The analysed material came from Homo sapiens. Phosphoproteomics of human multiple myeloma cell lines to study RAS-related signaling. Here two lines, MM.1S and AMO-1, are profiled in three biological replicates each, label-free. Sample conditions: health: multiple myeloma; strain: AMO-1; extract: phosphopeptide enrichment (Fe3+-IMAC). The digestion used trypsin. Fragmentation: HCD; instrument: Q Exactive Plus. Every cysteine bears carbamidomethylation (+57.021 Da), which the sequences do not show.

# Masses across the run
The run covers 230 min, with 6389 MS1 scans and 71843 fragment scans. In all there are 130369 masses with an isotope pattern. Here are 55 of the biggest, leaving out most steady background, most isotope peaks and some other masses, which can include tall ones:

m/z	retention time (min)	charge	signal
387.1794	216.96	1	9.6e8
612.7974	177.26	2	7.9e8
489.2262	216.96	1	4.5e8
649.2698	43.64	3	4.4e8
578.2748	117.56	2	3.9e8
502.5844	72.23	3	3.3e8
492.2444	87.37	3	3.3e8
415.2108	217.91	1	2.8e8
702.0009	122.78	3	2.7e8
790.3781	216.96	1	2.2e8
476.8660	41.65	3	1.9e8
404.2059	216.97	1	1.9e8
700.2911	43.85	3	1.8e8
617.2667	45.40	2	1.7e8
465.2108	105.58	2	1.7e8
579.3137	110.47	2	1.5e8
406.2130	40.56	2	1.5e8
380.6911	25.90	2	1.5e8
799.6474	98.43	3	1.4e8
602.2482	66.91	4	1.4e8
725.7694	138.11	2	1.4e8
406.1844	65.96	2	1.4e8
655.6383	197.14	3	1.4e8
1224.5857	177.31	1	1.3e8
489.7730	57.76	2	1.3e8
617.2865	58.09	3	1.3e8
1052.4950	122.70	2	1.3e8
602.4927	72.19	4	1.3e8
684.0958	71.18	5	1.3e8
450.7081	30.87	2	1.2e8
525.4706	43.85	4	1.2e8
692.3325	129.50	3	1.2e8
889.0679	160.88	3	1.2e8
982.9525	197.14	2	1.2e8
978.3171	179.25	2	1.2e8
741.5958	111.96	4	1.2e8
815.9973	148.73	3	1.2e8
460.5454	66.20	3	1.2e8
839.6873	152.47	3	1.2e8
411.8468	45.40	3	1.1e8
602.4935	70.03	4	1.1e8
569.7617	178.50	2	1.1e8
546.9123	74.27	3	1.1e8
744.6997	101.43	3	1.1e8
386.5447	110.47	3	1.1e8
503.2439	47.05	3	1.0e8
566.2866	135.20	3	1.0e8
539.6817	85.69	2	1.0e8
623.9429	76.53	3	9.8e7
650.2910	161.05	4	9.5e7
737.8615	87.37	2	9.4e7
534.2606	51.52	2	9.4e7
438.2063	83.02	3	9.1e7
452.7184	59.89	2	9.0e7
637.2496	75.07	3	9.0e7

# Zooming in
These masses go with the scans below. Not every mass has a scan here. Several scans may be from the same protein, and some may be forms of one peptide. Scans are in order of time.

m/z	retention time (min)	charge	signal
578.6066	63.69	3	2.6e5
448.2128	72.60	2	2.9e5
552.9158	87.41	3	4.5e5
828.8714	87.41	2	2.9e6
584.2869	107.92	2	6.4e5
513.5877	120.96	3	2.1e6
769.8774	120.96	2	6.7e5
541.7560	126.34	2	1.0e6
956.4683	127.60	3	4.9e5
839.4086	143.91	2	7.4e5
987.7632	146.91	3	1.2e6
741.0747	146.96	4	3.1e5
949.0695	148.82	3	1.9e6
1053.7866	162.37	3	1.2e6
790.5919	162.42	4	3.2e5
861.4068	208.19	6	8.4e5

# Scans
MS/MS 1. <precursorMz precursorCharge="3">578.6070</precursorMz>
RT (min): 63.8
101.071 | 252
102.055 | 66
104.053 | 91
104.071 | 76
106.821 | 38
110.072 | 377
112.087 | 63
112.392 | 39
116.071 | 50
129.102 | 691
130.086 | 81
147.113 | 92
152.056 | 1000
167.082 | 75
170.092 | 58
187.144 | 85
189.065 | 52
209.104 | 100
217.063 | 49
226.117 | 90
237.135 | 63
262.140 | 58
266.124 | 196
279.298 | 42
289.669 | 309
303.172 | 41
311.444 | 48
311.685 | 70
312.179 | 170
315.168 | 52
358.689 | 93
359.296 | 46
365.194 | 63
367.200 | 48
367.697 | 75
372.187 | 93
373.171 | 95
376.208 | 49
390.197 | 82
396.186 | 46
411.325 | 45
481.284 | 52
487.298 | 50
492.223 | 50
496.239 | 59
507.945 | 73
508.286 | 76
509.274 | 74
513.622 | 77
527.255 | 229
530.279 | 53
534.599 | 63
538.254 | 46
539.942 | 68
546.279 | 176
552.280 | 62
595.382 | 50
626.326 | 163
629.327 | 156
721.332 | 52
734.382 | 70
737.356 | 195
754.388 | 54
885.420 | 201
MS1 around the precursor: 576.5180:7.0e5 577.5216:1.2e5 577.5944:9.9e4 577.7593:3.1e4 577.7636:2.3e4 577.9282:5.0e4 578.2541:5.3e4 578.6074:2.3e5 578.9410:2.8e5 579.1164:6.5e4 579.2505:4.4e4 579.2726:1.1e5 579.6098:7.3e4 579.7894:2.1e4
Peptide: QSKLS[+79.9663]PQMQVHQDK [85%]; else QS[+79.9663]KLSPQMQVHQDK [10%]
The doubt is over which residue is modified.
From: Nucleosome-remodeling factor subunit BPTF (BPTF, Q12830)
Marked peaks (best match):
m/z 147.11: y1+ +K
m/z 262.14: y2+ +D
m/z 390.20: y3+ +Q
m/z 527.26: y4+ +H
m/z 626.33: y5+ +V
m/z 754.39: y6+ +Q
m/z 885.42: y7+ +M
m/z 721.33: b6+
m/z 129.10: y1-H2O+
m/z 130.09: y1-NH3+
m/z 372.19: y3-H2O+
m/z 373.17: y3-NH3+
m/z 737.36: y6-NH3+
m/z 312.18: b6-H3PO4++
m/z 376.21: b7-H3PO4++
m/z 101.07: a1+
m/z 365.19: internal-QVH
m/z 104.05: M immonium
m/z 110.07: H immonium

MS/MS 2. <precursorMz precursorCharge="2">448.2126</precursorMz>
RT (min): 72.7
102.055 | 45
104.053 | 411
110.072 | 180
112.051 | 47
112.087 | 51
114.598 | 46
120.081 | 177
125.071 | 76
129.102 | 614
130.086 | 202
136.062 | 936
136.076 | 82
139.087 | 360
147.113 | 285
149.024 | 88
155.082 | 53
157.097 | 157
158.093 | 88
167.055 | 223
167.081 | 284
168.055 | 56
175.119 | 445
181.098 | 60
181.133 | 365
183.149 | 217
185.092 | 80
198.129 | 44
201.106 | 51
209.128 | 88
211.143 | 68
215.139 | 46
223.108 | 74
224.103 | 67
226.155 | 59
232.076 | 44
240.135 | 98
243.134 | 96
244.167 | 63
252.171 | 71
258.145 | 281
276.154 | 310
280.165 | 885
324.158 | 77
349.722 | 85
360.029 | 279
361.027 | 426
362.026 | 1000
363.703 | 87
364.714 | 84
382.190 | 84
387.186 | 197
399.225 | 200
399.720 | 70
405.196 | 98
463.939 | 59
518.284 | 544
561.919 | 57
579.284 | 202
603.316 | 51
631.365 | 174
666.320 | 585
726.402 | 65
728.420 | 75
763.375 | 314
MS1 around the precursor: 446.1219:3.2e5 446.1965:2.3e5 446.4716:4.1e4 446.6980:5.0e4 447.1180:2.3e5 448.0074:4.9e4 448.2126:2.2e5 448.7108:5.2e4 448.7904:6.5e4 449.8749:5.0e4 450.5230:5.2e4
Peptide: S[+79.9663]PILEEK [99%]
From: Nucleosome-remodeling factor subunit BPTF (BPTF, Q12830)
Marked peaks:
m/z 147.11: y1+ +K
m/z 276.15: y2+ +E
m/z 405.20: y3+ +E
m/z 518.28: y4+ +L
m/z 631.37: y5+ +I
m/z 728.42: y6+ +P
m/z 364.71: y6++
m/z 129.10: y1-H2O+
m/z 130.09: y1-NH3+
m/z 258.15: y2-H2O+
m/z 387.19: y3-H2O+
m/z 167.08: b2-H3PO4+
m/z 280.17: b3-H3PO4+
m/z 399.23: precursor-H3PO4++
m/z 102.06: E immonium

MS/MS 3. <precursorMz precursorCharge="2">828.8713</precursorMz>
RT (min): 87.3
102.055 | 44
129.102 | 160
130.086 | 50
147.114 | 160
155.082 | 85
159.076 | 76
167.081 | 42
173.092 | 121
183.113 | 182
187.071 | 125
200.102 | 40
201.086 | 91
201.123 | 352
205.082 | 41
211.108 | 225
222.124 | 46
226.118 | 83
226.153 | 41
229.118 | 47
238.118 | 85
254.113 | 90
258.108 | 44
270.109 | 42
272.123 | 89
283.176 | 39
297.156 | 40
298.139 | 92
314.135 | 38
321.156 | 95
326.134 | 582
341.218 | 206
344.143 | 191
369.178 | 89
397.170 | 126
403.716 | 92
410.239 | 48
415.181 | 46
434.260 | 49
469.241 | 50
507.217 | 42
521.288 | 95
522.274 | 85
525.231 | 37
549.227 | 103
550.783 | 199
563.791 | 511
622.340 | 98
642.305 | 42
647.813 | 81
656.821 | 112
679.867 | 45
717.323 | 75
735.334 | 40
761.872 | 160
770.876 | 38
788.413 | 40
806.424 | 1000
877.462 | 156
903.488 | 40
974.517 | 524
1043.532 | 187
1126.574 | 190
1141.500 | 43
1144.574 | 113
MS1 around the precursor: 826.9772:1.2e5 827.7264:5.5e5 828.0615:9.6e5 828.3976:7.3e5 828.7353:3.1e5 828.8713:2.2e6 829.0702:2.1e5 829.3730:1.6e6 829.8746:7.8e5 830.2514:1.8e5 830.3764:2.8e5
Peptide: EVDATS[+79.9663]PAPSTSSTVK [99%]
From: Gamma-interferon-inducible protein 16 (IFI16, Q16666)
Marked peaks:
m/z 147.11: y1+ +K
m/z 434.26: y4+ +STV
m/z 521.29: y5+ +S
m/z 622.34: y6+ +T
m/z 806.42: y8+ +PS
m/z 403.72: y8++
m/z 877.46: y9+ +A
m/z 974.52: y10+ +P
m/z 1141.50: y11+ +S[+79.9663]
m/z 229.12: b2+ +EV
m/z 344.14: b3+ +D
m/z 415.18: b4+ +A
m/z 129.10: y1-H2O+
m/z 130.09: y1-NH3+
m/z 788.41: y8-H2O+
m/z 1043.53: y11-H3PO4+
m/z 522.27: y11-H3PO4++
m/z 1144.57: y12-H3PO4+
m/z 211.11: b2-H2O+
m/z 326.13: b3-H2O+
m/z 397.17: b4-H2O+
m/z 102.06: a1+
m/z 201.12: a2+
m/z 155.08: internal-AT-H2O
m/z 159.08: internal-DA-CO
m/z 173.09: internal-AT
m/z 187.07: internal-DA

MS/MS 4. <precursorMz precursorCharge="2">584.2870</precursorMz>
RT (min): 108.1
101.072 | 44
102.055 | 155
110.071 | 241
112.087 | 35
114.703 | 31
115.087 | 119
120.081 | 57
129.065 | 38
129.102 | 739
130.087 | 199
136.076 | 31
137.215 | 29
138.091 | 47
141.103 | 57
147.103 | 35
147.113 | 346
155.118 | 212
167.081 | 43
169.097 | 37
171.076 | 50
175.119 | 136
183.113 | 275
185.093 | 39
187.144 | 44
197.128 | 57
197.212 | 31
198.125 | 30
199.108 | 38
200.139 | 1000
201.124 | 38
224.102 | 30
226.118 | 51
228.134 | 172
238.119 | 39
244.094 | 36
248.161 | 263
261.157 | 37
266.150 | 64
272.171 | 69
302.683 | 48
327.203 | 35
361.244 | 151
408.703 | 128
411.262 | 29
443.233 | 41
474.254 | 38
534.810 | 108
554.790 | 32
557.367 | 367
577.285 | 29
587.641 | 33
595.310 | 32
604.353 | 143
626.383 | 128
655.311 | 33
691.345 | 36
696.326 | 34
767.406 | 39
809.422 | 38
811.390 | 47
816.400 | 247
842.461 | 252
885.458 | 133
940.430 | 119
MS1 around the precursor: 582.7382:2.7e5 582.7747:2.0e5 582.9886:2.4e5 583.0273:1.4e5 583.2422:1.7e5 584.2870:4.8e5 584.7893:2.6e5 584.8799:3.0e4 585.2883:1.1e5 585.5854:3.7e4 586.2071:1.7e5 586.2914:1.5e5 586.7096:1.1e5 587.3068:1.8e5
Peptide: NLSES[+79.9663]PVITK [85%]; else NLS[+79.9663]ESPVITK [15%]
The doubt is over which residue is modified.
From: Nucleosome-remodeling factor subunit BPTF (BPTF, Q12830)
Marked peaks (best match):
m/z 147.11: y1+ +K
m/z 248.16: y2+ +T
m/z 361.24: y3+ +I
m/z 557.37: y5+ +PV
m/z 940.43: y8+ +SES[+79.9663]
m/z 228.13: b2+ +NL
m/z 129.10: y1-H2O+
m/z 130.09: y1-NH3+
m/z 626.38: y6-H3PO4+
m/z 842.46: y8-H3PO4+
m/z 200.14: a2+
m/z 183.11: internal-LS-H2O
m/z 197.13: internal-PV
m/z 201.12: internal-LS
m/z 411.26: internal-PVIT
m/z 102.06: E immonium

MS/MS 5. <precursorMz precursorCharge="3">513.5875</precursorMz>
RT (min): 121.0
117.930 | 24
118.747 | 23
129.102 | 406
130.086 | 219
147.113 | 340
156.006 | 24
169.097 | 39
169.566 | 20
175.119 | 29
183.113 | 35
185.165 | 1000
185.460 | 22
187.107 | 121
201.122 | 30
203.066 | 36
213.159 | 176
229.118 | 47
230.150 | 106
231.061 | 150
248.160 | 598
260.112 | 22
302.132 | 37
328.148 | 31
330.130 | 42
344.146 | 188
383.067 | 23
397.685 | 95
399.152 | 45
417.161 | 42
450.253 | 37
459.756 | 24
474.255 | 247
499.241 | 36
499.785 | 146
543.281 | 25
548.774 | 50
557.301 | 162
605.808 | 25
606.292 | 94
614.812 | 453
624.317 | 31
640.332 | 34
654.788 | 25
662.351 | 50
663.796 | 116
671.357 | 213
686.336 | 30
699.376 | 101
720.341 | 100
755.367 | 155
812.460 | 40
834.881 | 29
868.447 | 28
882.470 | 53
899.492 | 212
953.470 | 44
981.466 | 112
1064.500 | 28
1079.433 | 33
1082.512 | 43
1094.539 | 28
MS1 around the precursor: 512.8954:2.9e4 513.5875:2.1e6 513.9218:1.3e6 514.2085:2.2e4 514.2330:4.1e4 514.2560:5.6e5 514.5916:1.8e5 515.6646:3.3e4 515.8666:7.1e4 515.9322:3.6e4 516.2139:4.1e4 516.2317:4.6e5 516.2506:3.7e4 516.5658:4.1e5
Peptide: VLDDVSIRS[+79.9663]PETK [98%]
From: Nucleosome-remodeling factor subunit BPTF (BPTF, Q12830)
Marked peaks:
m/z 147.11: y1+ +K
m/z 248.16: y2+ +T
m/z 474.26: y4+ +PE
m/z 499.24: y8++
m/z 548.77: y9++ +V
m/z 606.29: y10++ +D
m/z 663.80: y11++ +D
m/z 720.34: y12++ +L
m/z 213.16: b2+ +VL
m/z 129.10: y1-H2O+
m/z 130.09: y1-NH3+
m/z 230.15: y2-H2O+
m/z 229.12: y4-NH3++
m/z 543.28: y5-H3PO4+
m/z 699.38: y6-H3PO4+
m/z 812.46: y7-H3PO4+
m/z 899.49: y8-H3PO4+
m/z 450.25: y8-H3PO4++
m/z 499.79: y9-H3PO4++
m/z 557.30: y10-H3PO4++
m/z 614.81: y11-H3PO4++
m/z 654.79: y11-H2O++
m/z 671.36: y12-H3PO4++
m/z 185.17: a2+
m/z 169.10: internal-VS-H2O
m/z 183.11: internal-SI-H2O
m/z 187.11: internal-VS
m/z 201.12: internal-SI
m/z 203.07: internal-DD-CO
m/z 231.06: internal-DD
m/z 302.13: internal-DVS
m/z 328.15: internal-PET
m/z 330.13: internal-DDV
m/z 344.15: internal-LDD
m/z 417.16: internal-DDVS

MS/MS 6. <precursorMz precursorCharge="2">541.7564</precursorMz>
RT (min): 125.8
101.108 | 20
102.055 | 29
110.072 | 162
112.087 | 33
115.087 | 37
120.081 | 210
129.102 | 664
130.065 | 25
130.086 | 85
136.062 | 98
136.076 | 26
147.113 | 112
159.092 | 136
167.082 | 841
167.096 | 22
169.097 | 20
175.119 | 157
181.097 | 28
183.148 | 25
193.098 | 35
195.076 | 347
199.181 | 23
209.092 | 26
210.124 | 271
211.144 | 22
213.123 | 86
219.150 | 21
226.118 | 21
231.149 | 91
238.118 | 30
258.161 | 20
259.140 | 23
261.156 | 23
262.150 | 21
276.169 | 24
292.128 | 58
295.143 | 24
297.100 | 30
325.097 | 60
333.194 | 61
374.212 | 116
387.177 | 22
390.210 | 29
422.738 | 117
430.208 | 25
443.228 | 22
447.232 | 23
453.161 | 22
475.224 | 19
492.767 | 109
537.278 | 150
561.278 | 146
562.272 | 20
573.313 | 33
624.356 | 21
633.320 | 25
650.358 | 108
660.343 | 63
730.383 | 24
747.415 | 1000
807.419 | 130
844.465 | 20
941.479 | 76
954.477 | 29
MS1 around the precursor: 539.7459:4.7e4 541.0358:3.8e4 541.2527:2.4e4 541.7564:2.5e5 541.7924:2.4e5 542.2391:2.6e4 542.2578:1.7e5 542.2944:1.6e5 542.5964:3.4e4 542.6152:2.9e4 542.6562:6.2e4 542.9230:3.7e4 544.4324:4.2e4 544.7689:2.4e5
Peptide: AS[+79.9663]PPLFQSR [99%]
From: Period circadian protein homolog 2 (PER2, O15055)
Marked peaks:
m/z 175.12: y1+ +R
m/z 262.15: y2+ +S
m/z 390.21: y3+ +Q
m/z 537.28: y4+ +F
m/z 650.36: y5+ +L
m/z 747.42: y6+ +P
m/z 374.21: y6++
m/z 844.47: y7+ +P
m/z 422.74: y7++
m/z 730.38: y6-NH3+
m/z 238.12: b3-H3PO4+
m/z 492.77: precursor-H3PO4++
m/z 112.09: R-NH3 immonium
m/z 120.08: F immonium

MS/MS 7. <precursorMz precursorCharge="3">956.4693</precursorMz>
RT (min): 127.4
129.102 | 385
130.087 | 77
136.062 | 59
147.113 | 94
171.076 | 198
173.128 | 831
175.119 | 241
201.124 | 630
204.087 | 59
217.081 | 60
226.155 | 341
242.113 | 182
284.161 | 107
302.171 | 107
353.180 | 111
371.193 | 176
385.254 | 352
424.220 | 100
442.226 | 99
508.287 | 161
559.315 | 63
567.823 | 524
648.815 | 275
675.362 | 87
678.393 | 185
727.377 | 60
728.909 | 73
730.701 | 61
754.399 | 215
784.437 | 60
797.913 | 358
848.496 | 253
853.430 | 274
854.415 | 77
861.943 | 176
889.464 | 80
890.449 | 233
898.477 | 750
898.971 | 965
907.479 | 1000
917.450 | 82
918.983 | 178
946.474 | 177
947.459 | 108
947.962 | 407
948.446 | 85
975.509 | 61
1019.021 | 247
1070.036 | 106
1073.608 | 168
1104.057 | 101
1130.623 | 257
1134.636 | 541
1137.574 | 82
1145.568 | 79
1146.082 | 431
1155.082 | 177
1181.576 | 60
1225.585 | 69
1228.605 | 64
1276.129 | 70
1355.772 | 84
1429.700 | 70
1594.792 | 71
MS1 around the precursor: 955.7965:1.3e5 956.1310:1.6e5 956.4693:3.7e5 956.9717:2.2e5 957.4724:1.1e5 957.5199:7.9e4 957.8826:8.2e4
Peptide: SLTSATS[+79.9663]TSNIQSSASQPPRPQQGQVK isolated at M+2 [75%]; else SLTSATST[+79.9663]SNIQSSASQPPRPQQGQVK isolated at M+2 [10%]; else SLTSAT[+79.9663]STSNIQSSASQPPRPQQGQVK isolated at M+2 [5%]; else SLTS[+79.9663]ATSTSNIQSSASQPPRPQQGQVK isolated at M+2 [5%]
The doubt is over which residue is modified.
From: Nucleosome-remodeling factor subunit BPTF (BPTF, Q12830)
Marked peaks (best match):
m/z 147.11: y1+ +K
m/z 559.32: y5+
m/z 784.44: y7+ +PQ
m/z 1134.64: y10+ +PPR
m/z 567.82: y10++
m/z 675.36: y12++ +SQ
m/z 754.40: y14++ +SA
m/z 797.91: y15++ +S
m/z 861.94: y16++ +Q
m/z 975.51: y18++ +NI
m/z 1019.02: y19++ +S
m/z 201.12: b2+ +SL
m/z 302.17: b3+ +T
m/z 129.10: y1-H2O+
m/z 130.09: y1-NH3+
m/z 853.43: y16-NH3++
m/z 1104.06: y21-H3PO4++
m/z 284.16: b3-H2O+
m/z 371.19: b4-H2O+
m/z 442.23: b5-H2O+
m/z 173.13: a2+

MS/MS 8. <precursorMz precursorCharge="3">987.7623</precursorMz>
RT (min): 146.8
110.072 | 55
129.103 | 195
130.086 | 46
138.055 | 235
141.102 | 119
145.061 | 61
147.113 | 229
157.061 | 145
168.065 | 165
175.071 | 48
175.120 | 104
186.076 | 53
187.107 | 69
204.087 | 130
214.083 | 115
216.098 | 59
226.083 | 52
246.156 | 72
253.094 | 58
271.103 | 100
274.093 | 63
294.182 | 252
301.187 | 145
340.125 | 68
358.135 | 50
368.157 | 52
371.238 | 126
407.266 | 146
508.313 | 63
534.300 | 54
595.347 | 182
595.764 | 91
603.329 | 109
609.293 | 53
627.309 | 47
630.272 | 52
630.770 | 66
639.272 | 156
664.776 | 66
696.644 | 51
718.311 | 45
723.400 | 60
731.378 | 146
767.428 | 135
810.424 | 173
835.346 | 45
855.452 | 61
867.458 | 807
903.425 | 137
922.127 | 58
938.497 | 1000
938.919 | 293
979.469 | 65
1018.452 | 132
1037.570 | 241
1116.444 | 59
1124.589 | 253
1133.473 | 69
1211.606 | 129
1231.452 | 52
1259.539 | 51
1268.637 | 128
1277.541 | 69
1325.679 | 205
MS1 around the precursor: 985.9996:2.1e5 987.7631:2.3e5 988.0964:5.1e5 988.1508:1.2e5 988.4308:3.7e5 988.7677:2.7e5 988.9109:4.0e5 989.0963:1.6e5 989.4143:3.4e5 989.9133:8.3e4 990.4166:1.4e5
Peptide: LTRYS[+79.9663]QGDDDGSSSSGGSSVAGSQSTLFK [90%]; else LT[+79.9663]RYSQGDDDGSSSSGGSSVAGSQSTLFK [5%]
The doubt is over which residue is modified.
From: SUN domain-containing protein 2 (SUN2, Q9UH99)
Marked peaks (best match):
m/z 147.11: y1+ +K
m/z 294.18: y2+ +F
m/z 407.27: y3+ +L
m/z 508.31: y4+ +T
m/z 595.35: y5+ +S
m/z 723.40: y6+ +Q
m/z 810.42: y7+ +S
m/z 867.46: y8+ +G
m/z 938.50: y9+ +A
m/z 1037.57: y10+ +V
m/z 1124.59: y11+ +S
m/z 1211.61: y12+ +S
m/z 1268.64: y13+ +G
m/z 1325.68: y14+ +G
m/z 371.24: b3+ +LTR
m/z 534.30: b4+ +Y
m/z 1116.44: b9+
m/z 1231.45: b10+ +D
m/z 129.10: y1-H2O+
m/z 130.09: y1-NH3+
m/z 603.33: b5-H3PO4+
m/z 731.38: b6-H3PO4+
m/z 903.43: b8-H3PO4+
m/z 1018.45: b9-H3PO4+
m/z 1133.47: b10-H3PO4+
m/z 595.76: b11-H3PO4++
m/z 1277.54: b12-H3PO4+
m/z 639.27: b12-H3PO4++
m/z 145.06: internal-GS
m/z 157.06: internal-SS-H2O
m/z 175.07: internal-SS
m/z 187.11: internal-SV
m/z 216.10: internal-SQ

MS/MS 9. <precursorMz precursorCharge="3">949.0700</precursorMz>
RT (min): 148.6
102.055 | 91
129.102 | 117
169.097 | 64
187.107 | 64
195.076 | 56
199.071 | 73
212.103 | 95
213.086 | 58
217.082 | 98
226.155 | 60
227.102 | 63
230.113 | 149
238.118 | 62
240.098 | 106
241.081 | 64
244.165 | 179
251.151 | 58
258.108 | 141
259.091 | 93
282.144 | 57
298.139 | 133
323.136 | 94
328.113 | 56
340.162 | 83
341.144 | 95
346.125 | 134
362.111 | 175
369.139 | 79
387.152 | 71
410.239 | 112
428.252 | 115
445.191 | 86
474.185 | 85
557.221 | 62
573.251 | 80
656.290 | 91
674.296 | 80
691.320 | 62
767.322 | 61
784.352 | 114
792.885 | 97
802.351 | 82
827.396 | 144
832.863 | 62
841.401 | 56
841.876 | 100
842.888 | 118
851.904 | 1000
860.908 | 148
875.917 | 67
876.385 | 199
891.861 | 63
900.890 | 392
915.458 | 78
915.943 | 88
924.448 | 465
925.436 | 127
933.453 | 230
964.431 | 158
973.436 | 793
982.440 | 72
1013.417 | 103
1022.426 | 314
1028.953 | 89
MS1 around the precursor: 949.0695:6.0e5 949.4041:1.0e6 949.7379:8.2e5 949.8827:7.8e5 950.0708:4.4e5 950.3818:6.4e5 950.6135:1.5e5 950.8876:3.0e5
Peptide: VSEEQTQPPS[+79.9663]PAGAGMSTAMGRS[+79.9663]PSPK [45%]; else VSEEQTQPPS[+79.9663]PAGAGMS[+79.9663]TAMGRSPSPK [20%]; else VSEEQTQPPS[+79.9663]PAGAGMSTAMGRSPS[+79.9663]PK [10%]; else VSEEQTQPPS[+79.9663]PAGAGMST[+79.9663]AMGRSPSPK [10%]
The doubt is over which residue is modified.
From: Gamma-interferon-inducible protein 16 (IFI16, Q16666)
Marked peaks (best match):
m/z 244.17: y2+ +PK
m/z 428.25: y4+ +PS
m/z 841.88: y17++
m/z 1022.43: y20++ +PPS[+79.9663]
m/z 187.11: b2+ +VS
m/z 445.19: b4+ +EE
m/z 573.25: b5+ +Q
m/z 674.30: b6+ +T
m/z 802.35: b7+ +Q
m/z 129.10: y1-H2O+
m/z 226.16: y2-H2O+
m/z 410.24: y4-H2O+
m/z 792.89: y17-H3PO4++
m/z 832.86: y17-H2O++
m/z 876.39: y18-H3PO4++
m/z 973.44: y20-H3PO4++
m/z 1013.42: y20-H2O++
m/z 169.10: b2-H2O+
m/z 298.14: b3-H2O+
m/z 656.29: b6-H2O+
m/z 784.35: b7-H2O+
m/z 282.14: internal-PSP
m/z 328.11: internal-SEE-H2O
m/z 346.13: internal-SEE
m/z 362.11: internal-PPS[+79.9663]
m/z 369.14: internal-EEQ-H2O
m/z 387.15: internal-EEQ
m/z 474.19: internal-SEEQ
m/z 102.06: E immonium

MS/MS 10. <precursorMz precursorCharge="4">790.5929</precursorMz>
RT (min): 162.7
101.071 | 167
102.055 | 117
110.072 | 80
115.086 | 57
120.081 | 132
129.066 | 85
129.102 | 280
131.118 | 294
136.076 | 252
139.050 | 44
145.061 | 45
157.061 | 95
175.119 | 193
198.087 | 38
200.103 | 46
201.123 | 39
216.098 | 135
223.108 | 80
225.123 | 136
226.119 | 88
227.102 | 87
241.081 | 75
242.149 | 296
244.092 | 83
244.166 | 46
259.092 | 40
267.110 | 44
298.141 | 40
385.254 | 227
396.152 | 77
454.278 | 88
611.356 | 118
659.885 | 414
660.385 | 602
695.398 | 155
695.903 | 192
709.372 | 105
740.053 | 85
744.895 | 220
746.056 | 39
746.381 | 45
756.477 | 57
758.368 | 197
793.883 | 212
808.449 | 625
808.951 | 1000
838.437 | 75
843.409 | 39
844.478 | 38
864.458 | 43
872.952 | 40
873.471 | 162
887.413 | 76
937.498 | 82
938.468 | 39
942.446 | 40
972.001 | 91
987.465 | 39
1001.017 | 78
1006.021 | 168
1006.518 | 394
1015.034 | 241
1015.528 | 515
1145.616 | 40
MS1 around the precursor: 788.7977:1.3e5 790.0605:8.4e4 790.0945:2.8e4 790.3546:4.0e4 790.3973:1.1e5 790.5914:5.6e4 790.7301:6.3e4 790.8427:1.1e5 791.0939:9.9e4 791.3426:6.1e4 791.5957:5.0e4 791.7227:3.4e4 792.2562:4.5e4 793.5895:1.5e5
Peptide: YSQGDDDGSSSSGGSSVAGSQSTLFKDS[+79.9663]PLR [90%]
From: SUN domain-containing protein 2 (SUN2, Q9UH99)
Marked peaks:
m/z 175.12: y1+ +R
m/z 385.25: y3+ +PL
m/z 942.45: y7+
m/z 758.37: y13++
m/z 793.88: y14++ +A
m/z 843.41: y15++ +V
m/z 987.47: y19++
m/z 454.28: y4-H3PO4+
m/z 844.48: y7-H3PO4+
m/z 1145.62: y10-H3PO4+
m/z 709.37: y13-H3PO4++
m/z 744.90: y14-H3PO4++
m/z 938.47: y19-H3PO4++
m/z 223.11: a2+
m/z 101.07: Q immonium
m/z 120.08: F immonium
m/z 136.08: Y immonium

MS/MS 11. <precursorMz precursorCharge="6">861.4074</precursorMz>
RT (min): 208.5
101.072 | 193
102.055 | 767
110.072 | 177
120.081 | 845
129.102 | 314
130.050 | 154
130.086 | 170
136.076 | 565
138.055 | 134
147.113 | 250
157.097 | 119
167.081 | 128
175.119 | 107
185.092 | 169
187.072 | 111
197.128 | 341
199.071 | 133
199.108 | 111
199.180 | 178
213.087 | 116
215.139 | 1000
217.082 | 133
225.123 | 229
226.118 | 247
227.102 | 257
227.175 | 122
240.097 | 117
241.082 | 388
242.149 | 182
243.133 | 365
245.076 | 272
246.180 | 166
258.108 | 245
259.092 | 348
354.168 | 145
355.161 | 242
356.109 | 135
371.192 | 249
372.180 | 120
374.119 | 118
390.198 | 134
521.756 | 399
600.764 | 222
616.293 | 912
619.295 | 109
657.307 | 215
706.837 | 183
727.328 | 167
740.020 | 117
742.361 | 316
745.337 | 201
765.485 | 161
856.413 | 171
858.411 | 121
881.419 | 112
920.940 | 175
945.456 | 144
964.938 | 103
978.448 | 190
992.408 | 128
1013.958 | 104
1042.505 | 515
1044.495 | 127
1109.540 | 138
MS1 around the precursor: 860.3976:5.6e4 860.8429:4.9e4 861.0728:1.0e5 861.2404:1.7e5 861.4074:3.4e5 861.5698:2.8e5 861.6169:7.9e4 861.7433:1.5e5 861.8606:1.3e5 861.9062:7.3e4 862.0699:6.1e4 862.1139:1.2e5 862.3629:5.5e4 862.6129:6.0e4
Peptide: none found

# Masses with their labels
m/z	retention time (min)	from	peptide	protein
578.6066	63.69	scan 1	QSKLS[+79.9663]PQMQVHQDK (site uncertain)	BPTF
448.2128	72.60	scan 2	S[+79.9663]PILEEK	BPTF
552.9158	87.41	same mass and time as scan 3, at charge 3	EVDATS[+79.9663]PAPSTSSTVK	IFI16
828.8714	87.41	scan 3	EVDATS[+79.9663]PAPSTSSTVK	IFI16
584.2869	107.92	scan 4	NLSES[+79.9663]PVITK (site uncertain)	BPTF
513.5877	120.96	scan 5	VLDDVSIRS[+79.9663]PETK	BPTF
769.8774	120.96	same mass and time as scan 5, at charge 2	VLDDVSIRS[+79.9663]PETK	BPTF
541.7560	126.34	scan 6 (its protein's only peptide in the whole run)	AS[+79.9663]PPLFQSR	PER2 (rests on one peptide)
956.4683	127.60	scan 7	SLTSATS[+79.9663]TSNIQSSASQPPRPQQGQVK isolated at M+2 (site uncertain)	BPTF
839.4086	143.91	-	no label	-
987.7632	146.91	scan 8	LTRYS[+79.9663]QGDDDGSSSSGGSSVAGSQSTLFK (site uncertain)	SUN2
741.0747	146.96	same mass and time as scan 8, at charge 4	LTRYS[+79.9663]QGDDDGSSSSGGSSVAGSQSTLFK (site uncertain)	SUN2
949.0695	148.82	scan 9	VSEEQTQPPS[+79.9663]PAGAGMSTAMGRS[+79.9663]PSPK (site uncertain)	IFI16
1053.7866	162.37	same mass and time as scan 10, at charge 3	YSQGDDDGSSSSGGSSVAGSQSTLFKDS[+79.9663]PLR	SUN2
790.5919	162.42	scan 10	YSQGDDDGSSSSGGSSVAGSQSTLFKDS[+79.9663]PLR	SUN2
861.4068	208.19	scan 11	no label	-

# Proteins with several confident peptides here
- Scans 1, 2, 4, 5 and 7: 5 peptides of Nucleosome-remodeling factor subunit BPTF (BPTF, Q12830). These scans cover residues 216-222, 1227-1236, 1292-1304, 2246-2272 and 2366-2379 of its 3046 residues.
- Scans 3 and 9: 2 peptides of Gamma-interferon-inducible protein 16 (IFI16, Q16666). These scans cover residues 101-116 and 144-170 of its 785 residues.
- Scans 8 and 10: 2 peptides of SUN domain-containing protein 2 (SUN2, Q9UH99). These scans cover residues 8-41 of its 717 residues.